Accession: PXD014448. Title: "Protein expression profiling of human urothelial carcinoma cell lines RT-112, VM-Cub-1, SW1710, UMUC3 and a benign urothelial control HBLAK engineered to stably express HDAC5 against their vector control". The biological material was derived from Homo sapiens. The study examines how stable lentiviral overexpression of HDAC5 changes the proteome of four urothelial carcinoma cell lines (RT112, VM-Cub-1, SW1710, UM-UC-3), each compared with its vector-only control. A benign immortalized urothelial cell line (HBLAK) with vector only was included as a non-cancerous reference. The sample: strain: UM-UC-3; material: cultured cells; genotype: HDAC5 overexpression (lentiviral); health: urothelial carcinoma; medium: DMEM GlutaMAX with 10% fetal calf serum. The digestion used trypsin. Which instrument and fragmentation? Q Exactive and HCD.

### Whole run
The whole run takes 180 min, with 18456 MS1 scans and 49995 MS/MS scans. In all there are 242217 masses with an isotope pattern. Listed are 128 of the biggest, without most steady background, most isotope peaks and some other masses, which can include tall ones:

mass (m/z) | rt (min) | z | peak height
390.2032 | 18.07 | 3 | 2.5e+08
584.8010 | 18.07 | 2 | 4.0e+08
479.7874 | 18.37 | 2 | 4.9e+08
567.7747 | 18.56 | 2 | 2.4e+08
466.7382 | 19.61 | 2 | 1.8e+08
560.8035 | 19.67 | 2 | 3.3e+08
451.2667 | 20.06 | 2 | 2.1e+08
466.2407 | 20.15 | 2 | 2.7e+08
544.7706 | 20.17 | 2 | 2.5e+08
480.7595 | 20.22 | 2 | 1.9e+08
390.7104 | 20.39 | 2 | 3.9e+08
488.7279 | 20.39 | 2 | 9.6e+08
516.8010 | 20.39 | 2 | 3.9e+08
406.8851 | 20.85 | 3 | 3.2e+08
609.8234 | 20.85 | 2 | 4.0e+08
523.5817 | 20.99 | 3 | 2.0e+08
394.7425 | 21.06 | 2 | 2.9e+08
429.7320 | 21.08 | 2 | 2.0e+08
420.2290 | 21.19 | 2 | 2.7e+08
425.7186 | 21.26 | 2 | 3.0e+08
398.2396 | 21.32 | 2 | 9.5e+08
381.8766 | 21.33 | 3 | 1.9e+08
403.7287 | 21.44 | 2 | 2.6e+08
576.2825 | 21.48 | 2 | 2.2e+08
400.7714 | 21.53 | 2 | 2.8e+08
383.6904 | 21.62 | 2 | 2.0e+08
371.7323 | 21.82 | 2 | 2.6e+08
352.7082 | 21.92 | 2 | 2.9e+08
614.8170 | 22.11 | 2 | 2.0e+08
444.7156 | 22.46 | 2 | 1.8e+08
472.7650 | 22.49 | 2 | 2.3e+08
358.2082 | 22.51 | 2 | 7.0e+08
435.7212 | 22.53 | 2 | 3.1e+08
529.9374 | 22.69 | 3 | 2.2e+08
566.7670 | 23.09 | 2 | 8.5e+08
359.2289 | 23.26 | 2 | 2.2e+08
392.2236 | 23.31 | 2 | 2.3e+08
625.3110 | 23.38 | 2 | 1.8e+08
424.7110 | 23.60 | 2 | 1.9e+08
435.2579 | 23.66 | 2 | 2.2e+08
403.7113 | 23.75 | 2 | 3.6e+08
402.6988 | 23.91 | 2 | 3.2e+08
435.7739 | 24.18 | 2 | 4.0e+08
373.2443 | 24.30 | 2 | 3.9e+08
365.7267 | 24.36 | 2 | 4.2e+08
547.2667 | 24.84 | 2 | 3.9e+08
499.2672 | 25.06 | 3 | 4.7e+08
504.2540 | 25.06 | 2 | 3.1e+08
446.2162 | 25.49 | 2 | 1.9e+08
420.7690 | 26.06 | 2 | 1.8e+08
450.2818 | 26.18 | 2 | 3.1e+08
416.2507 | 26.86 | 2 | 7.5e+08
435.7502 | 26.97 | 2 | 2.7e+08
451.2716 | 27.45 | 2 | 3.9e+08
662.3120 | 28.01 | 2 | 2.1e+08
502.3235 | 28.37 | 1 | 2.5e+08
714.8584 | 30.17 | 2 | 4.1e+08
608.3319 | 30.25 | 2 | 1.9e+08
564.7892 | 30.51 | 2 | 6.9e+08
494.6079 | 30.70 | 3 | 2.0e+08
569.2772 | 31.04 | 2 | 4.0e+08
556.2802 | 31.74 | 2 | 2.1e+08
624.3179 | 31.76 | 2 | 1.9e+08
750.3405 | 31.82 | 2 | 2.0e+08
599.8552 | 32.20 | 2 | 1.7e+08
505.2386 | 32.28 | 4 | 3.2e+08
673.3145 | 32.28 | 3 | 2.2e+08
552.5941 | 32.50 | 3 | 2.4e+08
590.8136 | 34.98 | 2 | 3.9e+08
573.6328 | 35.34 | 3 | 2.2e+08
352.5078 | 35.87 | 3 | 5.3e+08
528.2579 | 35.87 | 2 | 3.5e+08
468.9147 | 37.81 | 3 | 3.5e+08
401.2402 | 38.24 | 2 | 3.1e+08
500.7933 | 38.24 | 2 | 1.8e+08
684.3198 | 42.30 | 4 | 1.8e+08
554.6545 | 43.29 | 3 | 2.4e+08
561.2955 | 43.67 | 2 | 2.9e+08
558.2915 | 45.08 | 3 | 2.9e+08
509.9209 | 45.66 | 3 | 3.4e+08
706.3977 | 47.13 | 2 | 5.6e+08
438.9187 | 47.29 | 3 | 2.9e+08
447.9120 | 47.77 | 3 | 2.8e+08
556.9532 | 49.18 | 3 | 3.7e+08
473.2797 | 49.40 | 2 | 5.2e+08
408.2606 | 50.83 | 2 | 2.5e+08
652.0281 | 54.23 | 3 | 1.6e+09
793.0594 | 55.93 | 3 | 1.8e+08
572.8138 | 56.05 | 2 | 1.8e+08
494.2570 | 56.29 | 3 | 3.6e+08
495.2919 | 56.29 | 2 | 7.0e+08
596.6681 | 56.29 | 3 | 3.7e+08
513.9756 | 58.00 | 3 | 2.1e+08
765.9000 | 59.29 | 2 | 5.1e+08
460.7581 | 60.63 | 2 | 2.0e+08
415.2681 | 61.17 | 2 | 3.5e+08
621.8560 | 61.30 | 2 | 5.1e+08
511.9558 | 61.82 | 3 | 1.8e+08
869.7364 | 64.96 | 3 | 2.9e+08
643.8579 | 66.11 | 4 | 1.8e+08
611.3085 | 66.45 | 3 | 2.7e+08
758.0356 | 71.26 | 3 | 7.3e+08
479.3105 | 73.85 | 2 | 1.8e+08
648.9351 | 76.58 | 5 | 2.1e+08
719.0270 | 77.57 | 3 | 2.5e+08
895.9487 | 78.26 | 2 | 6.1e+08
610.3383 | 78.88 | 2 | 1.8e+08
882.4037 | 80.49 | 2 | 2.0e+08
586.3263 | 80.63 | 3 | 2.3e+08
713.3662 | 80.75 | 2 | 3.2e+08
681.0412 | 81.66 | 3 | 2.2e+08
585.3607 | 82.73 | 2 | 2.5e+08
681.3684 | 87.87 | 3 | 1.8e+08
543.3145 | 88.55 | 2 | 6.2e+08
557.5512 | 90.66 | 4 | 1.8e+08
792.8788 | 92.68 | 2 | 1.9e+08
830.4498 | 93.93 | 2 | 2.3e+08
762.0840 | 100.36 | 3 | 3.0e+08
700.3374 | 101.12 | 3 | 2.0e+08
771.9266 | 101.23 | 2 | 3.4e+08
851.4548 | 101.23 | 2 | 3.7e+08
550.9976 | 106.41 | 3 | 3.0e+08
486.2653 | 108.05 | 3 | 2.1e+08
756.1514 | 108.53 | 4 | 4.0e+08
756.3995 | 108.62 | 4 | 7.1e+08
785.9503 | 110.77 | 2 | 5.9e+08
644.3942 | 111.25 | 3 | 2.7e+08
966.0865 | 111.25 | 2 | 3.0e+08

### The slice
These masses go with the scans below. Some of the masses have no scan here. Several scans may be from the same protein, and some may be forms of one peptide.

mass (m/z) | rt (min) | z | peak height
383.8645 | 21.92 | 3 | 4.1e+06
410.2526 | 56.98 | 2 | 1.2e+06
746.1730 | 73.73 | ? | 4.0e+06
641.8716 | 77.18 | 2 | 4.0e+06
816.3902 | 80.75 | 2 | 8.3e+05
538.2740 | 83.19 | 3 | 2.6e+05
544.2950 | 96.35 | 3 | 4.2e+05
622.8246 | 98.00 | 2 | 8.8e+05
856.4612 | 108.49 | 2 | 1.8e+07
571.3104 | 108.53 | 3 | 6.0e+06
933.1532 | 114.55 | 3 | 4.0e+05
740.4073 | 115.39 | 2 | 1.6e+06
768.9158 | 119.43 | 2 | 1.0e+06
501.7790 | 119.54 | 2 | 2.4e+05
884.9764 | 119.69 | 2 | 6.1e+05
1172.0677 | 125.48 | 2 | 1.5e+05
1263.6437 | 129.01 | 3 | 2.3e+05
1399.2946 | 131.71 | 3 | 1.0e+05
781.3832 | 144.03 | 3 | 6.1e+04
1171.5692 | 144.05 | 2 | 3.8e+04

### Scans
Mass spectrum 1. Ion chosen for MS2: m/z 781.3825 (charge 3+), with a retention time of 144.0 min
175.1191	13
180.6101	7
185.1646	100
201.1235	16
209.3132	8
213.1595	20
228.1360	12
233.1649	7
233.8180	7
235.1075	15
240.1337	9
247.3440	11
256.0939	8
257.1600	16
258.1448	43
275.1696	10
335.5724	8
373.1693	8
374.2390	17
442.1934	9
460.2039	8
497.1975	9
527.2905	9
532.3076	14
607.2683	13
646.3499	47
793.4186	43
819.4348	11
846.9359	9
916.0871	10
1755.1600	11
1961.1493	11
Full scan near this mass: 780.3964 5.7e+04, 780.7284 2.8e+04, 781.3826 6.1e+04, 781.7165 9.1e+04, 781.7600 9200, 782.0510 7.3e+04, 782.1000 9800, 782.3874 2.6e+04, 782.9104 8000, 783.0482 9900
Ranking:
- VIFSGSLDFFSDSFFNSAVQK (confidence 0.90)
From: Dolichyl-diphosphooligosaccharide--protein glycosyltransferase 48 kDa subunit (DDOST, P39656)
Identified fragments:
175.1191	13	unknown
180.6101	7	unknown
185.1646	100	a2
201.1235	16	internal SL
209.3132	8	unknown
213.1595	20	b2
228.1360	12	internal VQ
233.1649	7	unknown
233.8180	7	unknown
235.1075	15	internal FS
240.1337	9	unknown
247.3440	11	unknown
256.0939	8	unknown
257.1600	16	y2-H2O
258.1448	43	y2-NH3
275.1696	10	y2
335.5724	8	unknown
373.1693	8	internal GSLD
374.2390	17	y3
442.1934	9	unknown
460.2039	8	unknown
497.1975	9	unknown
527.2905	9	unknown
532.3076	14	y5
607.2683	13	unknown
646.3499	47	y6
793.4186	43	y7
819.4348	11	unknown
846.9359	9	unknown
916.0871	10	unknown
1755.1600	11	unknown
1961.1493	11	unknown

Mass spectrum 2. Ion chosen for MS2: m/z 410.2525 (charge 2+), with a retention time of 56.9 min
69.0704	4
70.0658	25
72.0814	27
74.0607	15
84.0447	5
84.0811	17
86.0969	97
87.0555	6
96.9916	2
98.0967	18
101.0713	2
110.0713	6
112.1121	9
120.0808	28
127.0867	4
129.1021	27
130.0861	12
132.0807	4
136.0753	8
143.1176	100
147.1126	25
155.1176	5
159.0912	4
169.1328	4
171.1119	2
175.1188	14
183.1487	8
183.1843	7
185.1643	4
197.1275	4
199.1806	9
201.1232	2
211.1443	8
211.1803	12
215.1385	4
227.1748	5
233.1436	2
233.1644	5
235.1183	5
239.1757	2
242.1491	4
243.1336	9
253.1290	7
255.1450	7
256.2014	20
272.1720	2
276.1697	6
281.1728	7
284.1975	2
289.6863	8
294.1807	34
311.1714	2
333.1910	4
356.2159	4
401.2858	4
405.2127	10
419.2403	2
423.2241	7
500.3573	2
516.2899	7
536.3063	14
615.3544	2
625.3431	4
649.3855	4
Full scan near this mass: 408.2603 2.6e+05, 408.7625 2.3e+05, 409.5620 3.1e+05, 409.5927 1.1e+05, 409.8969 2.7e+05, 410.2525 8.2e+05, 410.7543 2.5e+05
Ranking:
- LGLLEFK (confidence 0.95)
From: Calpain-11 (CAPN11, Q9UMQ6)
Identified fragments:
69.0704	4	unknown
70.0658	25	unknown
72.0814	27	unknown
74.0607	15	unknown
84.0447	5	E-H2O immonium
84.0811	17	K-NH3 immonium
86.0969	97	L/I immonium
87.0555	6	unknown
96.9916	2	unknown
98.0967	18	unknown
101.0713	2	unknown
110.0713	6	unknown
112.1121	9	unknown
120.0808	28	F immonium
127.0867	4	unknown
129.1021	27	y1-H2O
130.0861	12	y1-NH3
132.0807	4	unknown
136.0753	8	unknown
143.1176	100	a2
147.1126	25	y1
155.1176	5	unknown
159.0912	4	unknown
169.1328	4	unknown
171.1119	2	b2
175.1188	14	unknown
183.1487	8	unknown
183.1843	7	unknown
185.1643	4	unknown
197.1275	4	unknown
199.1806	9	internal LL-CO
201.1232	2	unknown
211.1443	8	unknown
211.1803	12	unknown
215.1385	4	internal LE-CO
227.1748	5	internal LL
233.1436	2	unknown
233.1644	5	unknown
235.1183	5	unknown
239.1757	2	unknown
242.1491	4	unknown
243.1336	9	internal LE
253.1290	7	unknown
255.1450	7	unknown
256.2014	20	a3
272.1720	2	unknown
276.1697	6	y2-H2O
281.1728	7	unknown
284.1975	2	b3
289.6863	8	unknown
294.1807	34	y2
311.1714	2	unknown
333.1910	4	unknown
356.2159	4	internal LLE
401.2858	4	unknown
405.2127	10	y3-H2O
419.2403	2	unknown
423.2241	7	y3
500.3573	2	unknown
516.2899	7	unknown
536.3063	14	y4
615.3544	2	unknown
625.3431	4	unknown
649.3855	4	y5

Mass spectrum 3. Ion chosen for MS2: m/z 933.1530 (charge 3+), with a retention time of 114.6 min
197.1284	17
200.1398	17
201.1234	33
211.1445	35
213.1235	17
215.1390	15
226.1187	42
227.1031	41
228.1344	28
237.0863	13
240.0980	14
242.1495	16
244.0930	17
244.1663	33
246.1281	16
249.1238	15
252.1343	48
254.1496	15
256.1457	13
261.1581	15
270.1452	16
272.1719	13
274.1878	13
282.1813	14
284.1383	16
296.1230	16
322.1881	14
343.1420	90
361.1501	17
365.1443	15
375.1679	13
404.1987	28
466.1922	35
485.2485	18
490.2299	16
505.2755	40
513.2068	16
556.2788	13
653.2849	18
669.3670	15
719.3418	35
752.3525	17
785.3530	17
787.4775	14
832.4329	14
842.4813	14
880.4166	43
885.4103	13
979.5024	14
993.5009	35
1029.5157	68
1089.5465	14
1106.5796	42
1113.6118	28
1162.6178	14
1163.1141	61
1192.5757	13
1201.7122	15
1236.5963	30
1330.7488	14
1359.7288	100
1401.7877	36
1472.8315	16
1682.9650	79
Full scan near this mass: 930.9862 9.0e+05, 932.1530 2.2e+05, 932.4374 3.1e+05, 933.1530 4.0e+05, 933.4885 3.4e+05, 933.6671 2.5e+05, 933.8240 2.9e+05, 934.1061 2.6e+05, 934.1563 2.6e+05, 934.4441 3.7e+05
Ranking:
- VTC[Carbamidomethyl]LPWNDEPLAAETSLLKEELLR (confidence 0.90)
From: Methylenetetrahydrofolate reductase (NADPH) (MTHFR, P42898)
Identified fragments:
197.1284	17	unknown
200.1398	17	unknown
201.1234	33	b2
211.1445	35	unknown
213.1235	17	unknown
215.1390	15	unknown
226.1187	42	unknown
227.1031	41	unknown
228.1344	28	unknown
237.0863	13	unknown
240.0980	14	unknown
242.1495	16	unknown
244.0930	17	unknown
244.1663	33	unknown
246.1281	16	unknown
249.1238	15	unknown
252.1343	48	unknown
254.1496	15	unknown
256.1457	13	unknown
261.1581	15	unknown
270.1452	16	unknown
272.1719	13	unknown
274.1878	13	unknown
282.1813	14	unknown
284.1383	16	unknown
296.1230	16	unknown
322.1881	14	unknown
343.1420	90	b3-H2O
361.1501	17	b3
365.1443	15	unknown
375.1679	13	unknown
404.1987	28	unknown
466.1922	35	unknown
485.2485	18	unknown
490.2299	16	unknown
505.2755	40	unknown
513.2068	16	unknown
556.2788	13	unknown
653.2849	18	unknown
669.3670	15	unknown
719.3418	35	unknown
752.3525	17	unknown
785.3530	17	unknown
787.4775	14	y6
832.4329	14	unknown
842.4813	14	unknown
880.4166	43	unknown
885.4103	13	unknown
979.5024	14	unknown
993.5009	35	unknown
1029.5157	68	unknown
1089.5465	14	unknown
1106.5796	42	unknown
1113.6118	28	unknown
1162.6178	14	y20 2+
1163.1141	61	unknown
1192.5757	13	unknown
1201.7122	15	y10
1236.5963	30	unknown
1330.7488	14	y11
1359.7288	100	unknown
1401.7877	36	y12
1472.8315	16	y13
1682.9650	79	y15

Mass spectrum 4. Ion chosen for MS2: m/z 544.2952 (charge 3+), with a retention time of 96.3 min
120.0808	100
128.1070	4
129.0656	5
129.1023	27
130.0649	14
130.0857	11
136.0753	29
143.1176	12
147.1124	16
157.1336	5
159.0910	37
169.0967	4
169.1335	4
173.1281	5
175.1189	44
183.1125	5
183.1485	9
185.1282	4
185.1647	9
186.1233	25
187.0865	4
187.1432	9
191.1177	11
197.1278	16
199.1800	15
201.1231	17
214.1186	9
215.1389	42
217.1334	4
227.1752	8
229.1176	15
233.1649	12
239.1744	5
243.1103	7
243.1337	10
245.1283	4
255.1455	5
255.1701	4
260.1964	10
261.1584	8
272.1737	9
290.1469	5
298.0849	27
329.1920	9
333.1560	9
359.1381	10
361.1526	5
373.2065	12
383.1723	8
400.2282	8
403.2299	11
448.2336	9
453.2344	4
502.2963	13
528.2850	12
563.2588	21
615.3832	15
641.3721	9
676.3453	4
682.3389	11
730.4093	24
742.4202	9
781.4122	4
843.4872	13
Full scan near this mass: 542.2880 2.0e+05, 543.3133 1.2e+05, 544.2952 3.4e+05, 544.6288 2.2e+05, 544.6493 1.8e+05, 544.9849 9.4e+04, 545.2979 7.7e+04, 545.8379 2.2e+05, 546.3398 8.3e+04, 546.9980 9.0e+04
Ranking:
- AFNVISAWTLQAGPR (confidence 0.99)
From: Metalloreductase STEAP3 (STEAP3, Q658P3)
Identified fragments:
120.0808	100	F immonium
128.1070	4	unknown
129.0656	5	unknown
129.1023	27	unknown
130.0649	14	unknown
130.0857	11	unknown
136.0753	29	unknown
143.1176	12	unknown
147.1124	16	unknown
157.1336	5	unknown
159.0910	37	W immonium
169.0967	4	unknown
169.1335	4	unknown
173.1281	5	unknown
175.1189	44	y1
183.1125	5	unknown
183.1485	9	unknown
185.1282	4	unknown
185.1647	9	unknown
186.1233	25	unknown
187.0865	4	unknown
187.1432	9	unknown
191.1177	11	a2
197.1278	16	unknown
199.1800	15	unknown
201.1231	17	unknown
214.1186	9	unknown
215.1389	42	unknown
217.1334	4	unknown
227.1752	8	unknown
229.1176	15	unknown
233.1649	12	unknown
239.1744	5	unknown
243.1103	7	unknown
243.1337	10	unknown
245.1283	4	unknown
255.1455	5	y2-NH3
255.1701	4	unknown
260.1964	10	unknown
261.1584	8	unknown
272.1737	9	y2
290.1469	5	unknown
298.0849	27	unknown
329.1920	9	y3
333.1560	9	b3
359.1381	10	unknown
361.1526	5	unknown
373.2065	12	unknown
383.1723	8	unknown
400.2282	8	y4
403.2299	11	unknown
448.2336	9	unknown
453.2344	4	unknown
502.2963	13	unknown
528.2850	12	y5
563.2588	21	unknown
615.3832	15	unknown
641.3721	9	y6
676.3453	4	unknown
682.3389	11	unknown
730.4093	24	unknown
742.4202	9	y7
781.4122	4	unknown
843.4872	13	unknown

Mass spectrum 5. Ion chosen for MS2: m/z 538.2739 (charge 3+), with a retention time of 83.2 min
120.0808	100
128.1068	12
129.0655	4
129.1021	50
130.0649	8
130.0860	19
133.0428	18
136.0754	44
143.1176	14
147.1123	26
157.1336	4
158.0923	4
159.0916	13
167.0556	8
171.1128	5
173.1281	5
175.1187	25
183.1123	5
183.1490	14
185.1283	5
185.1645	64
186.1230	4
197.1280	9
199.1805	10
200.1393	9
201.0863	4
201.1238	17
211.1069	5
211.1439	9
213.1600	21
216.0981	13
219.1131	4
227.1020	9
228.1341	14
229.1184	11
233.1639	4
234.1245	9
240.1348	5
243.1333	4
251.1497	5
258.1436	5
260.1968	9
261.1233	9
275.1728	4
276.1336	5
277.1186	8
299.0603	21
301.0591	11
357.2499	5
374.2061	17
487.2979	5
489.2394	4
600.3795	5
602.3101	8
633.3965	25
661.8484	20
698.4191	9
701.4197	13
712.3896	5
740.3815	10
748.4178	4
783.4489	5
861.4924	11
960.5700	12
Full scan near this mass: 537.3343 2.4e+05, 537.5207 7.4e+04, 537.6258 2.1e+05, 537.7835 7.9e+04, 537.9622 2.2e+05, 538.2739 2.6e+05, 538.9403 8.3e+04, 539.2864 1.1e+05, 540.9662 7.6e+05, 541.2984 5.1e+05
Ranking:
- FEQAQM[Oxidation]LDPYLIK as its M+1 isotope (confidence 0.98)
From: Anaphase-promoting complex subunit 7 (ANAPC7, Q9UJX3)
Identified fragments:
120.0808	100	F immonium
128.1068	12	unknown
129.0655	4	unknown
129.1021	50	y1-H2O
130.0649	8	unknown
130.0860	19	y1-NH3
133.0428	18	unknown
136.0754	44	Y immonium
143.1176	14	unknown
147.1123	26	y1
157.1336	4	unknown
158.0923	4	unknown
159.0916	13	unknown
167.0556	8	unknown
171.1128	5	unknown
173.1281	5	unknown
175.1187	25	unknown
183.1123	5	unknown
183.1490	14	unknown
185.1283	5	unknown
185.1645	64	unknown
186.1230	4	unknown
197.1280	9	unknown
199.1805	10	unknown
200.1393	9	unknown
201.0863	4	unknown
201.1238	17	unknown
211.1069	5	unknown
211.1439	9	unknown
213.1600	21	unknown
216.0981	13	unknown
219.1131	4	unknown
227.1020	9	unknown
228.1341	14	unknown
229.1184	11	unknown
233.1639	4	unknown
234.1245	9	unknown
240.1348	5	unknown
243.1333	4	unknown
251.1497	5	unknown
258.1436	5	unknown
260.1968	9	y2
261.1233	9	unknown
275.1728	4	unknown
276.1336	5	unknown
277.1186	8	b2
299.0603	21	unknown
301.0591	11	unknown
357.2499	5	unknown
374.2061	17	internal PYL
487.2979	5	unknown
489.2394	4	unknown
600.3795	5	unknown
602.3101	8	unknown
633.3965	25	y5
661.8484	20	unknown
698.4191	9	unknown
701.4197	13	unknown
712.3896	5	unknown
740.3815	10	unknown
748.4178	4	y6
783.4489	5	unknown
861.4924	11	y7
960.5700	12	unknown

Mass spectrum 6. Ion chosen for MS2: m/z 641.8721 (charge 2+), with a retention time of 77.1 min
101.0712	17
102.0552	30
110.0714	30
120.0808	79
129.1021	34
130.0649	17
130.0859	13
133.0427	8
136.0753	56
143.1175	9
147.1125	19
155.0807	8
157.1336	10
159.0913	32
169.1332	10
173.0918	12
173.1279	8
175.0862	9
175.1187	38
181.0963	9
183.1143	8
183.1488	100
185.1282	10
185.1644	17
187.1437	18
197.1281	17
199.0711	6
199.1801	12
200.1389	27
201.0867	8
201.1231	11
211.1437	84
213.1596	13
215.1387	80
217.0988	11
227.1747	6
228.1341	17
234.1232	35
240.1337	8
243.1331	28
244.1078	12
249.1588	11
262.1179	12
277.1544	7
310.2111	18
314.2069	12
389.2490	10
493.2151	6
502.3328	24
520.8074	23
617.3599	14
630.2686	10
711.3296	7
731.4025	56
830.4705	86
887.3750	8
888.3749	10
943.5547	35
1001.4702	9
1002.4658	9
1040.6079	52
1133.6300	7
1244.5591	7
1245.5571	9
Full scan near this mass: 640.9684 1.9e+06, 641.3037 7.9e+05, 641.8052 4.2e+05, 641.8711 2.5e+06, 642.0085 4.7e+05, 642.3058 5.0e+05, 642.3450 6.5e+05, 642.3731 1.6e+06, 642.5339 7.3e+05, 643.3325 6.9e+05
Ranking:
- LEPLVNDLTLR (confidence 0.99)
From: Inhibitor of nuclear factor kappa-B kinase-interacting protein (IKBIP, Q70UQ0)
Identified fragments:
101.0712	17	unknown
102.0552	30	E immonium
110.0714	30	unknown
120.0808	79	unknown
129.1021	34	unknown
130.0649	17	unknown
130.0859	13	unknown
133.0427	8	unknown
136.0753	56	unknown
143.1175	9	unknown
147.1125	19	unknown
155.0807	8	unknown
157.1336	10	unknown
159.0913	32	unknown
169.1332	10	unknown
173.0918	12	unknown
173.1279	8	unknown
175.0862	9	unknown
175.1187	38	y1
181.0963	9	unknown
183.1143	8	unknown
183.1488	100	unknown
185.1282	10	unknown
185.1644	17	unknown
187.1437	18	unknown
197.1281	17	unknown
199.0711	6	unknown
199.1801	12	unknown
200.1389	27	unknown
201.0867	8	unknown
201.1231	11	unknown
211.1437	84	unknown
213.1596	13	unknown
215.1387	80	a2
217.0988	11	unknown
227.1747	6	unknown
228.1341	17	unknown
234.1232	35	unknown
240.1337	8	unknown
243.1331	28	b2
244.1078	12	unknown
249.1588	11	unknown
262.1179	12	unknown
277.1544	7	unknown
310.2111	18	internal PLV
314.2069	12	unknown
389.2490	10	y3
493.2151	6	unknown
502.3328	24	y4
520.8074	23	y9 2+
617.3599	14	y5
630.2686	10	unknown
711.3296	7	unknown
731.4025	56	y6
830.4705	86	y7
887.3750	8	unknown
888.3749	10	unknown
943.5547	35	y8
1001.4702	9	unknown
1002.4658	9	unknown
1040.6079	52	y9
1133.6300	7	unknown
1244.5591	7	unknown
1245.5571	9	unknown

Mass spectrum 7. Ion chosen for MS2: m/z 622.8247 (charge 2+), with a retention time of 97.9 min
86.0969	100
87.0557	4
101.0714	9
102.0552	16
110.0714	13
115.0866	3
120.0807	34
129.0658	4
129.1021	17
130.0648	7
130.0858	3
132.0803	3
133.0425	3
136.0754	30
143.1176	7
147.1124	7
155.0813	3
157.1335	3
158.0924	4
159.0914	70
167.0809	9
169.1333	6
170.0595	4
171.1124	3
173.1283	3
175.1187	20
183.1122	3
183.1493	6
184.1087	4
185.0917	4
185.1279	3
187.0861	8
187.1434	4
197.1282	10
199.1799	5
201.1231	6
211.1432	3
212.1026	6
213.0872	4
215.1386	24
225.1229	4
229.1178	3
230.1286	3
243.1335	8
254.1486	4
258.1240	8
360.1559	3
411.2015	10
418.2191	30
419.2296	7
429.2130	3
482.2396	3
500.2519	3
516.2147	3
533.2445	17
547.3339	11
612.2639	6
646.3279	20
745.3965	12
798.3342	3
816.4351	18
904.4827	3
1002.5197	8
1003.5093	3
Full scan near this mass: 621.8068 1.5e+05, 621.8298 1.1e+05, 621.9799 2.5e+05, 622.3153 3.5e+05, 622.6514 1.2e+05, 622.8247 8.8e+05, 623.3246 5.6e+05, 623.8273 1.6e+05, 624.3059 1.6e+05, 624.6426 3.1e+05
Ranking:
- ELWAVLN[Deamidated]GWR (confidence 0.99)
From: Sorcin (SRI, P30626)
Identified fragments:
86.0969	100	L/I immonium
87.0557	4	unknown
101.0714	9	unknown
102.0552	16	a1
110.0714	13	unknown
115.0866	3	unknown
120.0807	34	unknown
129.0658	4	unknown
129.1021	17	unknown
130.0648	7	unknown
130.0858	3	unknown
132.0803	3	unknown
133.0425	3	unknown
136.0754	30	unknown
143.1176	7	internal AV-CO
147.1124	7	unknown
155.0813	3	unknown
157.1335	3	unknown
158.0924	4	y1-NH3
159.0914	70	W immonium
167.0809	9	unknown
169.1333	6	unknown
170.0595	4	unknown
171.1124	3	internal AV
173.1283	3	unknown
175.1187	20	y1
183.1122	3	unknown
183.1493	6	unknown
184.1087	4	unknown
185.0917	4	unknown
185.1279	3	unknown
187.0861	8	unknown
187.1434	4	unknown
197.1282	10	unknown
199.1799	5	unknown
201.1231	6	internal LN[Deamidated]-CO
211.1432	3	unknown
212.1026	6	unknown
213.0872	4	unknown
215.1386	24	a2
225.1229	4	b2-H2O
229.1178	3	internal LN[Deamidated]
230.1286	3	internal WA-CO
243.1335	8	b2
254.1486	4	unknown
258.1240	8	internal WA
360.1559	3	unknown
411.2015	10	b3-H2O
418.2191	30	y3
419.2296	7	unknown
429.2130	3	b3
482.2396	3	b4-H2O
500.2519	3	b4
516.2147	3	y4-NH3
533.2445	17	y4
547.3339	11	unknown
612.2639	6	unknown
646.3279	20	y5
745.3965	12	y6
798.3342	3	unknown
816.4351	18	y7
904.4827	3	unknown
1002.5197	8	y8
1003.5093	3	unknown

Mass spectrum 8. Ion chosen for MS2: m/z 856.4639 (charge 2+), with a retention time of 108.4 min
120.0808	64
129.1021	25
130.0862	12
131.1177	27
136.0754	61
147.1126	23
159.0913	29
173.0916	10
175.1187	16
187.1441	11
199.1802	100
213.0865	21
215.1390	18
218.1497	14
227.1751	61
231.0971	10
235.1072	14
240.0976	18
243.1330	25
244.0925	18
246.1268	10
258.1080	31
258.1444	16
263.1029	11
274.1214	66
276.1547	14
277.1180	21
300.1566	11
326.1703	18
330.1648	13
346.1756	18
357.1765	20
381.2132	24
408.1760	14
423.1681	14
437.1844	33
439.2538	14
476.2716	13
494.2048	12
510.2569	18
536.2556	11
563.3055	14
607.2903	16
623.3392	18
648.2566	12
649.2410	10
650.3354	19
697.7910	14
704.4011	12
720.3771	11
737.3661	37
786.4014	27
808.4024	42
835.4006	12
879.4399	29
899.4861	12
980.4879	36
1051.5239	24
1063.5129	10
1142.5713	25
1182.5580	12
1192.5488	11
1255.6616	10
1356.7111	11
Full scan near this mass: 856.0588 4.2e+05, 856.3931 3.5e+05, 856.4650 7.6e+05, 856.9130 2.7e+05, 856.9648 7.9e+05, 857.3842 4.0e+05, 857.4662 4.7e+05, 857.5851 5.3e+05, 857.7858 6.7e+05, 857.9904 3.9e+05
Ranking:
- LLETIDQLYLEYAK (confidence 0.99)
From: Alpha-actinin-1 (ACTN1, P12814)
Identified fragments:
120.0808	64	unknown
129.1021	25	y1-H2O
130.0862	12	y1-NH3
131.1177	27	unknown
136.0754	61	Y immonium
147.1126	23	y1
159.0913	29	unknown
173.0916	10	unknown
175.1187	16	unknown
187.1441	11	unknown
199.1802	100	a2
213.0865	21	unknown
215.1390	18	unknown
218.1497	14	y2
227.1751	61	b2
231.0971	10	unknown
235.1072	14	unknown
240.0976	18	unknown
243.1330	25	unknown
244.0925	18	unknown
246.1268	10	unknown
258.1080	31	unknown
258.1444	16	unknown
263.1029	11	unknown
274.1214	66	unknown
276.1547	14	unknown
277.1180	21	unknown
300.1566	11	unknown
326.1703	18	unknown
330.1648	13	internal TID
346.1756	18	unknown
357.1765	20	internal IDQ
381.2132	24	y3
408.1760	14	unknown
423.1681	14	unknown
437.1844	33	unknown
439.2538	14	b4-H2O
476.2716	13	unknown
494.2048	12	unknown
510.2569	18	y4
536.2556	11	unknown
563.3055	14	unknown
607.2903	16	unknown
623.3392	18	y5
648.2566	12	unknown
649.2410	10	unknown
650.3354	19	unknown
697.7910	14	unknown
704.4011	12	unknown
720.3771	11	unknown
737.3661	37	unknown
786.4014	27	y6
808.4024	42	unknown
835.4006	12	unknown
879.4399	29	unknown
899.4861	12	y7
980.4879	36	unknown
1051.5239	24	unknown
1063.5129	10	unknown
1142.5713	25	y9
1182.5580	12	unknown
1192.5488	11	unknown
1255.6616	10	y10
1356.7111	11	y11

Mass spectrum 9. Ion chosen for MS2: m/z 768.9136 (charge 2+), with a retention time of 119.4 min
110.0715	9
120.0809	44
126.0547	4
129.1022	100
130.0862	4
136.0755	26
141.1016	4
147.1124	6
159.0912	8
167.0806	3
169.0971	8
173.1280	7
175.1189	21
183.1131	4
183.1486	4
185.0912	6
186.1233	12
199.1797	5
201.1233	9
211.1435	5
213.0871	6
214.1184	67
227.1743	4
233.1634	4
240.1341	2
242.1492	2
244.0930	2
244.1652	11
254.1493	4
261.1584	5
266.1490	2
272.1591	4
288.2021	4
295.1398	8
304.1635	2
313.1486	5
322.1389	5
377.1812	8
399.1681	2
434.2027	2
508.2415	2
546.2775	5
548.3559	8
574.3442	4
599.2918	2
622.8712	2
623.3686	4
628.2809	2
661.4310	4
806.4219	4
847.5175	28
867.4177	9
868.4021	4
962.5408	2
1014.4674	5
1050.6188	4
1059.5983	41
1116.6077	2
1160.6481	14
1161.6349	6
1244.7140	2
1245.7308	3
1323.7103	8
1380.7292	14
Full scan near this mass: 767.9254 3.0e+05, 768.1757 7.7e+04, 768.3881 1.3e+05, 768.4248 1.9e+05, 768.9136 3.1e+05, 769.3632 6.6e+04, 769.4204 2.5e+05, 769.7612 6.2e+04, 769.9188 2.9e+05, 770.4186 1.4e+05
Ranking:
- [Carbamidomethyl]-VGYTPDWIFLLR (confidence 0.85)
- other (confidence 0.15)
From: Clathrin heavy chain 1 (CLTC, Q00610) (or a close relative)
Identified fragments:
110.0715	9	unknown
120.0809	44	F immonium
126.0547	4	unknown
129.1022	100	a1
130.0862	4	unknown
136.0755	26	Y immonium
141.1016	4	unknown
147.1124	6	unknown
159.0912	8	W immonium
167.0806	3	unknown
169.0971	8	unknown
173.1280	7	unknown
175.1189	21	y1
183.1131	4	unknown
183.1486	4	unknown
185.0912	6	internal PD-CO
186.1233	12	a2
199.1797	5	internal LL-CO
201.1233	9	unknown
211.1435	5	unknown
213.0871	6	internal PD
214.1184	67	b2
227.1743	4	internal LL
233.1634	4	internal IF-CO
240.1341	2	unknown
242.1492	2	unknown
244.0930	2	unknown
244.1652	11	unknown
254.1493	4	unknown
261.1584	5	internal IF
266.1490	2	unknown
272.1591	4	unknown
288.2021	4	y2
295.1398	8	unknown
304.1635	2	unknown
313.1486	5	unknown
322.1389	5	internal GYT
377.1812	8	b3
399.1681	2	internal PDW
434.2027	2	unknown
508.2415	2	unknown
546.2775	5	unknown
548.3559	8	y4
574.3442	4	unknown
599.2918	2	unknown
622.8712	2	unknown
623.3686	4	unknown
628.2809	2	unknown
661.4310	4	unknown
806.4219	4	unknown
847.5175	28	y6
867.4177	9	unknown
868.4021	4	unknown
962.5408	2	y7
1014.4674	5	unknown
1050.6188	4	unknown
1059.5983	41	y8
1116.6077	2	unknown
1160.6481	14	y9
1161.6349	6	unknown
1244.7140	2	unknown
1245.7308	3	unknown
1323.7103	8	y10
1380.7292	14	y11

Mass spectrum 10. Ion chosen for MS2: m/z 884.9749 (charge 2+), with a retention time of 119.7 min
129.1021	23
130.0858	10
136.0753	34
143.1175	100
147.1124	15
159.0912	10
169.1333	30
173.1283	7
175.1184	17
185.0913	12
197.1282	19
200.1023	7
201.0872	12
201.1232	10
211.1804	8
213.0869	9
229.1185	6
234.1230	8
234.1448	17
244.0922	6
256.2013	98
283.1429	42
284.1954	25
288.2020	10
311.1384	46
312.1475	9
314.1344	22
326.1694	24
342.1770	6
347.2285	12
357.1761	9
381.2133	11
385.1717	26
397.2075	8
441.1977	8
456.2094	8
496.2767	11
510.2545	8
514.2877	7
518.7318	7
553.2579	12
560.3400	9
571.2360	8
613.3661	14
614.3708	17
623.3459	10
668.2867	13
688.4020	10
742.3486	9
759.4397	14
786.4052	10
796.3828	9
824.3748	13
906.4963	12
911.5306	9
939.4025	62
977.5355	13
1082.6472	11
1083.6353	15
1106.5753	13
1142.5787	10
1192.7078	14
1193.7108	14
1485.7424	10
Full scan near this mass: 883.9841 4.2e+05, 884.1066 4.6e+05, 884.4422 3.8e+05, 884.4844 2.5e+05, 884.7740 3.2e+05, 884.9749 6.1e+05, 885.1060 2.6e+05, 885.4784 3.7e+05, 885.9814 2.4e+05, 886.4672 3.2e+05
Relative to scan 8, the neutral mass is about 57.02 Da heavier. The peaks in common include scan 8's y1, y3, y4, y5, y6 and y9. Moved by the same mass: scan 8's b2 to 284.1954.
Ranking:
- [Carbamidomethyl]-LLETIDQLYLEYAK (confidence 0.70)
- other (confidence 0.30)
From: Alpha-actinin-1 (ACTN1, P12814), if the peptide is right
Identified fragments:
129.1021	23	y1-H2O
130.0858	10	y1-NH3
136.0753	34	Y immonium
143.1175	100	a1
147.1124	15	y1
159.0912	10	unknown
169.1333	30	unknown
173.1283	7	unknown
175.1184	17	unknown
185.0913	12	unknown
197.1282	19	unknown
200.1023	7	unknown
201.0872	12	unknown
201.1232	10	y2-NH3
211.1804	8	unknown
213.0869	9	unknown
229.1185	6	unknown
234.1230	8	unknown
234.1448	17	unknown
244.0922	6	unknown
256.2013	98	a2
283.1429	42	unknown
284.1954	25	b2
288.2020	10	unknown
311.1384	46	unknown
312.1475	9	unknown
314.1344	22	unknown
326.1694	24	unknown
342.1770	6	unknown
347.2285	12	unknown
357.1761	9	internal IDQ
381.2133	11	y3
385.1717	26	unknown
397.2075	8	unknown
441.1977	8	unknown
456.2094	8	unknown
496.2767	11	b4-H2O
510.2545	8	y4
514.2877	7	b4
518.7318	7	unknown
553.2579	12	unknown
560.3400	9	unknown
571.2360	8	unknown
613.3661	14	unknown
614.3708	17	unknown
623.3459	10	y5
668.2867	13	unknown
688.4020	10	unknown
742.3486	9	unknown
759.4397	14	unknown
786.4052	10	y6
796.3828	9	unknown
824.3748	13	unknown
906.4963	12	unknown
911.5306	9	unknown
939.4025	62	unknown
977.5355	13	unknown
1082.6472	11	unknown
1083.6353	15	unknown
1106.5753	13	unknown
1142.5787	10	y9
1192.7078	14	unknown
1193.7108	14	unknown
1485.7424	10	y12

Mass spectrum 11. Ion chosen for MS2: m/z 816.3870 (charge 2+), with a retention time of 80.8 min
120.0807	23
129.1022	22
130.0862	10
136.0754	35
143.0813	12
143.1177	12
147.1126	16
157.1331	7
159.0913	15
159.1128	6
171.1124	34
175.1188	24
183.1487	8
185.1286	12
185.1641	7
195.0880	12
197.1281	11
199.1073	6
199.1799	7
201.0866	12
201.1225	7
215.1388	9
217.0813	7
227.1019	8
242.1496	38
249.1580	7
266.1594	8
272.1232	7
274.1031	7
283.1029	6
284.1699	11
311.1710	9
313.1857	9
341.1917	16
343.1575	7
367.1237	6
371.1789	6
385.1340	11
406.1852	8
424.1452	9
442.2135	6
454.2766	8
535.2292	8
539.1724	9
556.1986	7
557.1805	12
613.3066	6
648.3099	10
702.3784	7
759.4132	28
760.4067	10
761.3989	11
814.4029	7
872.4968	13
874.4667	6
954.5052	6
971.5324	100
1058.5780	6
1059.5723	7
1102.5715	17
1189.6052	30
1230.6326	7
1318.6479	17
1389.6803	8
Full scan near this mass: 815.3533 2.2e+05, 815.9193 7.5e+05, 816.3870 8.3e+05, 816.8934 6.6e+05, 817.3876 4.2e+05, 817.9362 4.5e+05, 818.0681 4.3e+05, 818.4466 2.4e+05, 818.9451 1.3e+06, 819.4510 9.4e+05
Ranking:
- QGDTGDWIGTFLGHK (confidence 0.90)
From: Serine-threonine kinase receptor-associated protein (STRAP, Q9Y3F4)
Identified fragments:
120.0807	23	F immonium
129.1022	22	y1-H2O
130.0862	10	y1-NH3
136.0754	35	unknown
143.0813	12	unknown
143.1177	12	unknown
147.1126	16	y1
157.1331	7	unknown
159.0913	15	W immonium
159.1128	6	unknown
171.1124	34	unknown
175.1188	24	unknown
183.1487	8	unknown
185.1286	12	unknown
185.1641	7	unknown
195.0880	12	unknown
197.1281	11	unknown
199.1073	6	unknown
199.1799	7	unknown
201.0866	12	unknown
201.1225	7	unknown
215.1388	9	unknown
217.0813	7	unknown
227.1019	8	unknown
242.1496	38	unknown
249.1580	7	unknown
266.1594	8	y2-H2O
272.1232	7	unknown
274.1031	7	internal GDT
283.1029	6	b3-H2O
284.1699	11	y2
311.1710	9	unknown
313.1857	9	unknown
341.1917	16	y3
343.1575	7	unknown
367.1237	6	unknown
371.1789	6	unknown
385.1340	11	b4-NH3
406.1852	8	unknown
424.1452	9	unknown
442.2135	6	unknown
454.2766	8	y4
535.2292	8	unknown
539.1724	9	unknown
556.1986	7	b6-H2O
557.1805	12	b6-NH3
613.3066	6	unknown
648.3099	10	unknown
702.3784	7	unknown
759.4132	28	y7
760.4067	10	unknown
761.3989	11	unknown
814.4029	7	unknown
872.4968	13	y8
874.4667	6	unknown
954.5052	6	unknown
971.5324	100	unknown
1058.5780	6	y9
1059.5723	7	y9 13C
1102.5715	17	unknown
1189.6052	30	unknown
1230.6326	7	y11
1318.6479	17	unknown
1389.6803	8	unknown
Further peaks fit a co-eluting peptide: VAAAESMPLLLEC[Carbamidomethyl]AR (2+), giving b2 171.1124, y1 175.1188, b3 242.1496, b4 313.1857, y3 406.1852, y4 535.2292, y5 648.3099, y6 761.3989, y8 971.5324, y9 1102.5715, y10 1189.6052, y11 1318.6479, y12 1389.6803

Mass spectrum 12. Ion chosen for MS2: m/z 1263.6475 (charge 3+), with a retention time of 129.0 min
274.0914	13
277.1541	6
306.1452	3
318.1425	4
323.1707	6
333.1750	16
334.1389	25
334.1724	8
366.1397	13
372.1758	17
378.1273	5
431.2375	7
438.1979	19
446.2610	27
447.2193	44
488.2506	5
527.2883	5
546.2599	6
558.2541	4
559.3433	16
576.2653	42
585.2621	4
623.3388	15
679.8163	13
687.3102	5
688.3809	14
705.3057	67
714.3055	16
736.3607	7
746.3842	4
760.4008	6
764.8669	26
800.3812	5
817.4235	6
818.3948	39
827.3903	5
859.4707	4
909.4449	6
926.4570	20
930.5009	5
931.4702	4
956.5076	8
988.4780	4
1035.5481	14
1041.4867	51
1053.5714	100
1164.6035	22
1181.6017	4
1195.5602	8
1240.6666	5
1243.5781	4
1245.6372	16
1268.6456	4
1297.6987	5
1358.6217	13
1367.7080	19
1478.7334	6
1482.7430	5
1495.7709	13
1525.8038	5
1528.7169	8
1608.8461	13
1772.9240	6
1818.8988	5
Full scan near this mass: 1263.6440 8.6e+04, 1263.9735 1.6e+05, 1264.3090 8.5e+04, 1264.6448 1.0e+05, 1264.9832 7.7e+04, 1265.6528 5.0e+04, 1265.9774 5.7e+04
Ranking:
- VNPPQDFEIVDPGYLGYLYLQWQPPLSLDHFK (confidence 0.90)
From: Interleukin-13 receptor subunit alpha-2 (IL13RA2, Q14627)
Identified fragments:
274.0914	13	unknown
277.1541	6	y2-NH3
306.1452	3	unknown
318.1425	4	internal PGY
323.1707	6	internal PPQ
333.1750	16	unknown
334.1389	25	unknown
334.1724	8	internal GYL
366.1397	13	unknown
372.1758	17	unknown
378.1273	5	unknown
431.2375	7	y3
438.1979	19	internal PPQD
446.2610	27	unknown
447.2193	44	unknown
488.2506	5	internal PGYLG
527.2883	5	y9 2+
546.2599	6	y4
558.2541	4	unknown
559.3433	16	unknown
576.2653	42	unknown
585.2621	4	internal PPQDF
623.3388	15	internal PPLSLD
679.8163	13	unknown
687.3102	5	unknown
688.3809	14	unknown
705.3057	67	unknown
714.3055	16	internal PPQDFE
736.3607	7	unknown
746.3842	4	y6
760.4008	6	unknown
764.8669	26	unknown
800.3812	5	unknown
817.4235	6	unknown
818.3948	39	unknown
827.3903	5	unknown
859.4707	4	y7
909.4449	6	unknown
926.4570	20	unknown
930.5009	5	unknown
931.4702	4	unknown
956.5076	8	y8
988.4780	4	unknown
1035.5481	14	y9-H2O
1041.4867	51	unknown
1053.5714	100	y9
1164.6035	22	y10-NH3
1181.6017	4	unknown
1195.5602	8	unknown
1240.6666	5	unknown
1243.5781	4	unknown
1245.6372	16	unknown
1268.6456	4	unknown
1297.6987	5	unknown
1358.6217	13	unknown
1367.7080	19	y11
1478.7334	6	y12-NH3
1482.7430	5	unknown
1495.7709	13	y12
1525.8038	5	unknown
1528.7169	8	unknown
1608.8461	13	y13
1772.9240	6	unknown
1818.8988	5	unknown

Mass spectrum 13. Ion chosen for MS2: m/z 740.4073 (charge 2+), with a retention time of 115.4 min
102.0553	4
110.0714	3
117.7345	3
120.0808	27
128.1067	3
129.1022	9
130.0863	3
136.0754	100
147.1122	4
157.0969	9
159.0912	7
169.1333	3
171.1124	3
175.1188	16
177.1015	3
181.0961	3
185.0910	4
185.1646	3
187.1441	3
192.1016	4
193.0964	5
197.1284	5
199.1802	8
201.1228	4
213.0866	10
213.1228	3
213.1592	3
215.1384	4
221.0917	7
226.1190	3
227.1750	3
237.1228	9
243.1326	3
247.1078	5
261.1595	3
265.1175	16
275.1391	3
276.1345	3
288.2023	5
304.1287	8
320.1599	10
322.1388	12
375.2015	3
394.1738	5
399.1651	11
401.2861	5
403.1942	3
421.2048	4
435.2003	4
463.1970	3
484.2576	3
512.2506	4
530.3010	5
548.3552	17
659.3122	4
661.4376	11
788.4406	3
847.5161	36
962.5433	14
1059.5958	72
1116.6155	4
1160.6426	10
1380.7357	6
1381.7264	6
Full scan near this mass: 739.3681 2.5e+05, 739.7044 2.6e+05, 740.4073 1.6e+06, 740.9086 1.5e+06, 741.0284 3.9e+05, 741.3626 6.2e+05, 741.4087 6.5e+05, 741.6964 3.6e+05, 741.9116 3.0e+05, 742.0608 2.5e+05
Against scan 9, the neutral mass is about 57.01 Da lighter. The peaks in common include that scan's y1, y2, y4, y6, y7, y8, y9 and y11. Moved by the same mass: that scan's b3 to 320.1599.
Ranking:
- VGYTPDWIFLLR (confidence 0.99)
From: Clathrin heavy chain 1 (CLTC, Q00610) (or a close relative)
Identified fragments:
102.0553	4	unknown
110.0714	3	unknown
117.7345	3	unknown
120.0808	27	F immonium
128.1067	3	unknown
129.1022	9	a2
130.0863	3	unknown
136.0754	100	Y immonium
147.1122	4	unknown
157.0969	9	b2
159.0912	7	W immonium
169.1333	3	unknown
171.1124	3	unknown
175.1188	16	y1
177.1015	3	unknown
181.0961	3	unknown
185.0910	4	internal PD-CO
185.1646	3	unknown
187.1441	3	unknown
192.1016	4	unknown
193.0964	5	internal GY-CO
197.1284	5	unknown
199.1802	8	internal LL-CO
201.1228	4	unknown
213.0866	10	internal PD
213.1228	3	unknown
213.1592	3	unknown
215.1384	4	unknown
221.0917	7	internal GY
226.1190	3	unknown
227.1750	3	internal LL
237.1228	9	internal YT-CO
243.1326	3	unknown
247.1078	5	internal YT-H2O
261.1595	3	internal IF
265.1175	16	internal YT
275.1391	3	unknown
276.1345	3	unknown
288.2023	5	y2
304.1287	8	internal GYT-H2O
320.1599	10	b3
322.1388	12	internal GYT
375.2015	3	unknown
394.1738	5	unknown
399.1651	11	internal PDW
401.2861	5	y3
403.1942	3	b4-H2O
421.2048	4	b4
435.2003	4	unknown
463.1970	3	unknown
484.2576	3	unknown
512.2506	4	internal PDWI
530.3010	5	y8 2+
548.3552	17	y4
659.3122	4	internal PDWIF
661.4376	11	y5
788.4406	3	unknown
847.5161	36	y6
962.5433	14	y7
1059.5958	72	y8
1116.6155	4	unknown
1160.6426	10	y9
1380.7357	6	y11
1381.7264	6	unknown

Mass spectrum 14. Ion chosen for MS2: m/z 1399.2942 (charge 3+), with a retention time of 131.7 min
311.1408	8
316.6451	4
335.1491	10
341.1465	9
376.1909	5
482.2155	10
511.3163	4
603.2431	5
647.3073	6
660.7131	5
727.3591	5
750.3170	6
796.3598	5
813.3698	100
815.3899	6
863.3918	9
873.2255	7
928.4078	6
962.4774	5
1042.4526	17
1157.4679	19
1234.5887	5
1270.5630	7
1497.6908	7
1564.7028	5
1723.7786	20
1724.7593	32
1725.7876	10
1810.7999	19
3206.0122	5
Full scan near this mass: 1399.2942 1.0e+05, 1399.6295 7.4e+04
Ranking:
- AEAAMEFLQELNSDVSGSFVEESPENLLDNDPSFFC[Carbamidomethyl]R as its M+2 isotope (confidence 0.80)
- AEAAMEFLQELN[Deamidated]SDVSGSFVEESPENLLDNDPSFFC[Carbamidomethyl]R as its M+1 isotope (confidence 0.05)
The 1 Da shift has two readings: isotope or deamidation.
From: NEDD8-activating enzyme E1 regulatory subunit (NAE1, Q13564)
Identified fragments (best match):
311.1408	8	unknown
316.6451	4	unknown
335.1491	10	y2
341.1465	9	internal PEN
376.1909	5	unknown
482.2155	10	y3
511.3163	4	unknown
603.2431	5	b6
647.3073	6	unknown
660.7131	5	unknown
727.3591	5	unknown
750.3170	6	b7
796.3598	5	y6-NH3
813.3698	100	y6
815.3899	6	unknown
863.3918	9	b8
873.2255	7	unknown
928.4078	6	y7
962.4774	5	unknown
1042.4526	17	y8
1157.4679	19	y9
1234.5887	5	unknown
1270.5630	7	y10
1497.6908	7	y12
1564.7028	5	unknown
1723.7786	20	y14
1724.7593	32	unknown
1725.7876	10	unknown
1810.7999	19	y15
3206.0122	5	unknown

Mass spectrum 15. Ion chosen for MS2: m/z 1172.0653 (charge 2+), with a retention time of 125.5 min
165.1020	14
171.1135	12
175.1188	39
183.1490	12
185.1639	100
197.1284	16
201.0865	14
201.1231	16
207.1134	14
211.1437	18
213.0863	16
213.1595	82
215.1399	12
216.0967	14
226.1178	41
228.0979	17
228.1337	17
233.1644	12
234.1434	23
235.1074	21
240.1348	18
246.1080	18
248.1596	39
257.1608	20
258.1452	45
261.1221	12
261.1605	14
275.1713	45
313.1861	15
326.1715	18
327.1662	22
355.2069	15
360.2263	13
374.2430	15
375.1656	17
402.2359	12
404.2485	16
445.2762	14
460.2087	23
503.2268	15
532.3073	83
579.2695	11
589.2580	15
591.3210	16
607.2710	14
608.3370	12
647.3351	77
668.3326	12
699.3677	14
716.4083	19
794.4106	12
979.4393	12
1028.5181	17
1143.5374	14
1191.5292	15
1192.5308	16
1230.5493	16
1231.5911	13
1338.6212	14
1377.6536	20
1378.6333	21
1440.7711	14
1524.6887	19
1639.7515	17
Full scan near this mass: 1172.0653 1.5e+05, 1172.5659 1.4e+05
Compared with scan 1, this peptide measures about 0.99 Da heavier. The peaks in common include scan 1's b2, y2, y3 and y5. Moved by the same mass: that scan's y6 to 647.3351, y7 to 794.4106.
Ranking:
- VIFSGSLDFFSDSFFN[Deamidated]SAVQK (confidence 0.99)
From: Dolichyl-diphosphooligosaccharide--protein glycosyltransferase 48 kDa subunit (DDOST, P39656)
Identified fragments:
165.1020	14	unknown
171.1135	12	internal AV
175.1188	39	unknown
183.1490	12	unknown
185.1639	100	a2
197.1284	16	unknown
201.0865	14	unknown
201.1231	16	internal SL
207.1134	14	internal FS-CO
211.1437	18	unknown
213.0863	16	unknown
213.1595	82	b2
215.1399	12	unknown
216.0967	14	unknown
226.1178	41	unknown
228.0979	17	unknown
228.1337	17	internal VQ
233.1644	12	internal IF-CO
234.1434	23	unknown
235.1074	21	internal FS
240.1348	18	unknown
246.1080	18	unknown
248.1596	39	unknown
257.1608	20	y2-H2O
258.1452	45	y2-NH3
261.1221	12	unknown
261.1605	14	internal IF
275.1713	45	y2
313.1861	15	unknown
326.1715	18	unknown
327.1662	22	unknown
355.2069	15	unknown
360.2263	13	b3
374.2430	15	y3
375.1656	17	unknown
402.2359	12	unknown
404.2485	16	unknown
445.2762	14	y4
460.2087	23	unknown
503.2268	15	unknown
532.3073	83	y5
579.2695	11	unknown
589.2580	15	unknown
591.3210	16	b6
607.2710	14	y11-NH3 2+
608.3370	12	unknown
647.3351	77	y6
668.3326	12	unknown
699.3677	14	unknown
716.4083	19	unknown
794.4106	12	y7
979.4393	12	unknown
1028.5181	17	y9
1143.5374	14	y10
1191.5292	15	unknown
1192.5308	16	unknown
1230.5493	16	y11
1231.5911	13	unknown
1338.6212	14	unknown
1377.6536	20	y12
1378.6333	21	unknown
1440.7711	14	unknown
1524.6887	19	y13
1639.7515	17	y14

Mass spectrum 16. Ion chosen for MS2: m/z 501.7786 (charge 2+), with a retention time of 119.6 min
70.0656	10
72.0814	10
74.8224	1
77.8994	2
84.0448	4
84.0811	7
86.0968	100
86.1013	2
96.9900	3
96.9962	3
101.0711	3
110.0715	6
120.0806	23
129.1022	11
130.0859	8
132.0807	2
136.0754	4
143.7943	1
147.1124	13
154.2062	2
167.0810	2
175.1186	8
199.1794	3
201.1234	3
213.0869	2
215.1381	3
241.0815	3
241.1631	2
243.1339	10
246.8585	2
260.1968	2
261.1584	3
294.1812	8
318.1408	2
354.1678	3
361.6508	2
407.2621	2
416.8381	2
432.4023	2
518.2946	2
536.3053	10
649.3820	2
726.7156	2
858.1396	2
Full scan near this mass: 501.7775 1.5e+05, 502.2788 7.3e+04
Ranking:
- [Gln->pyro-Glu]-QELLELFK (confidence 0.99)
From: Large subunit GTPase 1 homolog (LSG1, Q9H089)
Identified fragments:
70.0656	10	unknown
72.0814	10	unknown
74.8224	1	unknown
77.8994	2	unknown
84.0448	4	a1
84.0811	7	K-NH3 immonium
86.0968	100	L/I immonium
86.1013	2	unknown
96.9900	3	unknown
96.9962	3	unknown
101.0711	3	Q immonium
110.0715	6	unknown
120.0806	23	F immonium
129.1022	11	y1-H2O
130.0859	8	y1-NH3
132.0807	2	unknown
136.0754	4	unknown
143.7943	1	unknown
147.1124	13	y1
154.2062	2	unknown
167.0810	2	unknown
175.1186	8	unknown
199.1794	3	unknown
201.1234	3	unknown
213.0869	2	a2
215.1381	3	internal EL-CO
241.0815	3	b2
241.1631	2	unknown
243.1339	10	internal EL
246.8585	2	unknown
260.1968	2	unknown
261.1584	3	internal LF
294.1812	8	y2
318.1408	2	unknown
354.1678	3	b3
361.6508	2	unknown
407.2621	2	y3
416.8381	2	unknown
432.4023	2	unknown
518.2946	2	y4-H2O
536.3053	10	y4
649.3820	2	y5
726.7156	2	unknown
858.1396	2	unknown

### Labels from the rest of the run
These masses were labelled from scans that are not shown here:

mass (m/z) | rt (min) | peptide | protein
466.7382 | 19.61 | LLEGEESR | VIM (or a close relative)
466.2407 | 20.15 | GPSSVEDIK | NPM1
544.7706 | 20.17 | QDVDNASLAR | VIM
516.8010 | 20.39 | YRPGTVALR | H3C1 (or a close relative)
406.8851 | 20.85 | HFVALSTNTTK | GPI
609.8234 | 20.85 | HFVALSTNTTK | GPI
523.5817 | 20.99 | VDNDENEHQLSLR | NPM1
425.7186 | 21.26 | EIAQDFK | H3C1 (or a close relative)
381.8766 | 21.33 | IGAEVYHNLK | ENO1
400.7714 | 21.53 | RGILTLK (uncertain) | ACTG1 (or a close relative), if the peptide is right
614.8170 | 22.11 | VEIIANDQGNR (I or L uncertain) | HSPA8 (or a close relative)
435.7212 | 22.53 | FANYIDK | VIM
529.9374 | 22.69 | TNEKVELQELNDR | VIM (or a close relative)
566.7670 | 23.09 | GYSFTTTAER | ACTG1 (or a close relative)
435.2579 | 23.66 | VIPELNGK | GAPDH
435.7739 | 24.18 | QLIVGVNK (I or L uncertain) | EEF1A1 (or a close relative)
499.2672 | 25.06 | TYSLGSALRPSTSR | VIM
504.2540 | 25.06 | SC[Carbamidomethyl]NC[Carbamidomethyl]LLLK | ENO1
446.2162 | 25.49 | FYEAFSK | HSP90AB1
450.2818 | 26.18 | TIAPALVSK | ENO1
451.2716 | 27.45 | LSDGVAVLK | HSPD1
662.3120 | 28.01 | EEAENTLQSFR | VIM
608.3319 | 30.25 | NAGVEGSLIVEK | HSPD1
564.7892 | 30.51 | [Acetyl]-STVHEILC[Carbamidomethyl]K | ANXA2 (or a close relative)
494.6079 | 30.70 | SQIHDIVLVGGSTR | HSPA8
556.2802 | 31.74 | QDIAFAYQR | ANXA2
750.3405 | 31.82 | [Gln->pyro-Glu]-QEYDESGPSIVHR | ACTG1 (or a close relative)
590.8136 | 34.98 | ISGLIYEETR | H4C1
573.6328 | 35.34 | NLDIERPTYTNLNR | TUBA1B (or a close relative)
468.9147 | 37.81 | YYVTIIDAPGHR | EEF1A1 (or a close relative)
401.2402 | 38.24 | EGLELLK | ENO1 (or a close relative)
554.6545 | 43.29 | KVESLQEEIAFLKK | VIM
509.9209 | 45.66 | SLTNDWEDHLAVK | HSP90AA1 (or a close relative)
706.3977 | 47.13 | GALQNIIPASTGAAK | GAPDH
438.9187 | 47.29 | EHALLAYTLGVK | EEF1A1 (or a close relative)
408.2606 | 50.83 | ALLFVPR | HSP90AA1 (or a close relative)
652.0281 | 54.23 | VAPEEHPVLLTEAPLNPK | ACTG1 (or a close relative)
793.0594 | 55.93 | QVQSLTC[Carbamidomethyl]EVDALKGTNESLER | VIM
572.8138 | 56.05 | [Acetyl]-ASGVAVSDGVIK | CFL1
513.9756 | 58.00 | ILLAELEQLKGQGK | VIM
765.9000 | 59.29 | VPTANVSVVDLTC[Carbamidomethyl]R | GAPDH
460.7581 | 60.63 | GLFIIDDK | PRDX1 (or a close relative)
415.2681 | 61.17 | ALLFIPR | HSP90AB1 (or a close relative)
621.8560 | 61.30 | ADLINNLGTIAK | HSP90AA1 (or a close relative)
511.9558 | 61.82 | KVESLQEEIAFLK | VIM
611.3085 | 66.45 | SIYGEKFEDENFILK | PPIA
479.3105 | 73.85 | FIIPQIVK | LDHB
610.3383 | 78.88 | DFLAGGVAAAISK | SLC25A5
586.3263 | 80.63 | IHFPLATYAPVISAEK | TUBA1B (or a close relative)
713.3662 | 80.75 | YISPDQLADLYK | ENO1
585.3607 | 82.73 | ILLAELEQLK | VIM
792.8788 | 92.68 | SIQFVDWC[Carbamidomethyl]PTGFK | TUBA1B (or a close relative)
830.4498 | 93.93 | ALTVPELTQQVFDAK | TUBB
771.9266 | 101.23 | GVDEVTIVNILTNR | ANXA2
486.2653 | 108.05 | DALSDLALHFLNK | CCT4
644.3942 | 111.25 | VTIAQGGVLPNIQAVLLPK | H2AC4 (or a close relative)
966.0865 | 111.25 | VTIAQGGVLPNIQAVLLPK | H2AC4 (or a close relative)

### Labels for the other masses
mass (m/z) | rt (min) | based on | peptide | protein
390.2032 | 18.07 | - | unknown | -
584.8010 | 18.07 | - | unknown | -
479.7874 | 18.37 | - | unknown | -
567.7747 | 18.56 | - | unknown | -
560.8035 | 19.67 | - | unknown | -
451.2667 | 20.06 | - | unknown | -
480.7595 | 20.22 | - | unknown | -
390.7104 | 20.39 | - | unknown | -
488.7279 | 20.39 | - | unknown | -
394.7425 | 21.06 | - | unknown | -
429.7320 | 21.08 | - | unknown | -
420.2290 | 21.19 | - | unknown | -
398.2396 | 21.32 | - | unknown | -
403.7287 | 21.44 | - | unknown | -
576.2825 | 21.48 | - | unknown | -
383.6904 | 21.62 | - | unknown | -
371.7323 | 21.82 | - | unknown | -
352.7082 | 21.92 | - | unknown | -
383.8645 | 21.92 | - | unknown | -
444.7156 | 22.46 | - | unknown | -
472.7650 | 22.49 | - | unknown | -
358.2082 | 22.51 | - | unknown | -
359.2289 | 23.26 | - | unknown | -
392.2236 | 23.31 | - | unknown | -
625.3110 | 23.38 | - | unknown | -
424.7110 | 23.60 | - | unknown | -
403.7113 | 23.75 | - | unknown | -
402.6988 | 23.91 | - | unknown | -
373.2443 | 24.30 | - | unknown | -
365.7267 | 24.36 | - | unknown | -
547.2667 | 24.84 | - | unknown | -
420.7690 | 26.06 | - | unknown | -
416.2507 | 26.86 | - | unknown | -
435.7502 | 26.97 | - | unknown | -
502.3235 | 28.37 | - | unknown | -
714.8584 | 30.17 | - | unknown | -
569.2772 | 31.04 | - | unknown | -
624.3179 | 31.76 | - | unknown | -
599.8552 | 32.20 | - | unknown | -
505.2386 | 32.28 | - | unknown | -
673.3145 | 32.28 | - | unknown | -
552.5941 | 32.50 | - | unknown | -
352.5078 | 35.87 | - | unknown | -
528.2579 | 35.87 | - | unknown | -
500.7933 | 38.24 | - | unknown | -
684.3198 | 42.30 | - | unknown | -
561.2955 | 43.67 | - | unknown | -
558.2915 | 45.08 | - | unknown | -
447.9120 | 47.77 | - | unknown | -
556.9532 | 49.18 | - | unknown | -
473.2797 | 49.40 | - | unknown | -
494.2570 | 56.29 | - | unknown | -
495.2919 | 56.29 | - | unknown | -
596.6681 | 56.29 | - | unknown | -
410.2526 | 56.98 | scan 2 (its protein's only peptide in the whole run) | LGLLEFK | CAPN11 (rests on one peptide)
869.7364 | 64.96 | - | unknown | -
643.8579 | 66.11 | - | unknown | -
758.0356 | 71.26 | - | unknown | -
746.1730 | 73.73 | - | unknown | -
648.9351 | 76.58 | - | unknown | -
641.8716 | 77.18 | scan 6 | LEPLVNDLTLR | IKBIP
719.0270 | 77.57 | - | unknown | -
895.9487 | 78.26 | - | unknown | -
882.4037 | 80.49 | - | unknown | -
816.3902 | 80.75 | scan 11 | QGDTGDWIGTFLGHK | STRAP
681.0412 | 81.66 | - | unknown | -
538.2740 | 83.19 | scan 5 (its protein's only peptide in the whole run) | FEQAQM[Oxidation]LDPYLIK as its M+1 isotope | ANAPC7 (rests on one peptide)
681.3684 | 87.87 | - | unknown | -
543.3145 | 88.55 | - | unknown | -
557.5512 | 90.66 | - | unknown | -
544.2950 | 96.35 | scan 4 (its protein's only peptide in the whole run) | AFNVISAWTLQAGPR | STEAP3 (rests on one peptide)
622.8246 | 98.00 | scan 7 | ELWAVLN[Deamidated]GWR | SRI
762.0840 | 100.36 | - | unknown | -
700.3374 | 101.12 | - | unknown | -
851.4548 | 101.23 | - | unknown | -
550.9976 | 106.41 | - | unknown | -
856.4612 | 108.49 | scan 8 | LLETIDQLYLEYAK | ACTN1
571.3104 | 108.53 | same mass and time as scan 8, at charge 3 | LLETIDQLYLEYAK | ACTN1
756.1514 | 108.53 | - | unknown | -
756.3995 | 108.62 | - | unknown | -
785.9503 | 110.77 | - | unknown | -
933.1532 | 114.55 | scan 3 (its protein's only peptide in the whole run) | VTC[Carbamidomethyl]LPWNDEPLAAETSLLKEELLR | MTHFR (rests on one peptide)
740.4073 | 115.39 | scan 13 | VGYTPDWIFLLR | CLTC (or a close relative)
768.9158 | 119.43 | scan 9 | [Carbamidomethyl]-VGYTPDWIFLLR | CLTC (or a close relative)
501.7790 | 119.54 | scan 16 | [Gln->pyro-Glu]-QELLELFK | LSG1
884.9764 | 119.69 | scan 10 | [Carbamidomethyl]-LLETIDQLYLEYAK (uncertain) | ACTN1, if the peptide is right
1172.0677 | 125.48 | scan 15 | VIFSGSLDFFSDSFFN[Deamidated]SAVQK | DDOST
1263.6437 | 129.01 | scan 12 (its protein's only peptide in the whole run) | VNPPQDFEIVDPGYLGYLYLQWQPPLSLDHFK | IL13RA2 (rests on one peptide)
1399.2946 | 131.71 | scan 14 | AEAAMEFLQELNSDVSGSFVEESPENLLDNDPSFFC[Carbamidomethyl]R as its M+2 isotope (uncertain) | NAE1
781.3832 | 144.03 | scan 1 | VIFSGSLDFFSDSFFNSAVQK | DDOST
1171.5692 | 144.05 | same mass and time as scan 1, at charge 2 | VIFSGSLDFFSDSFFNSAVQK | DDOST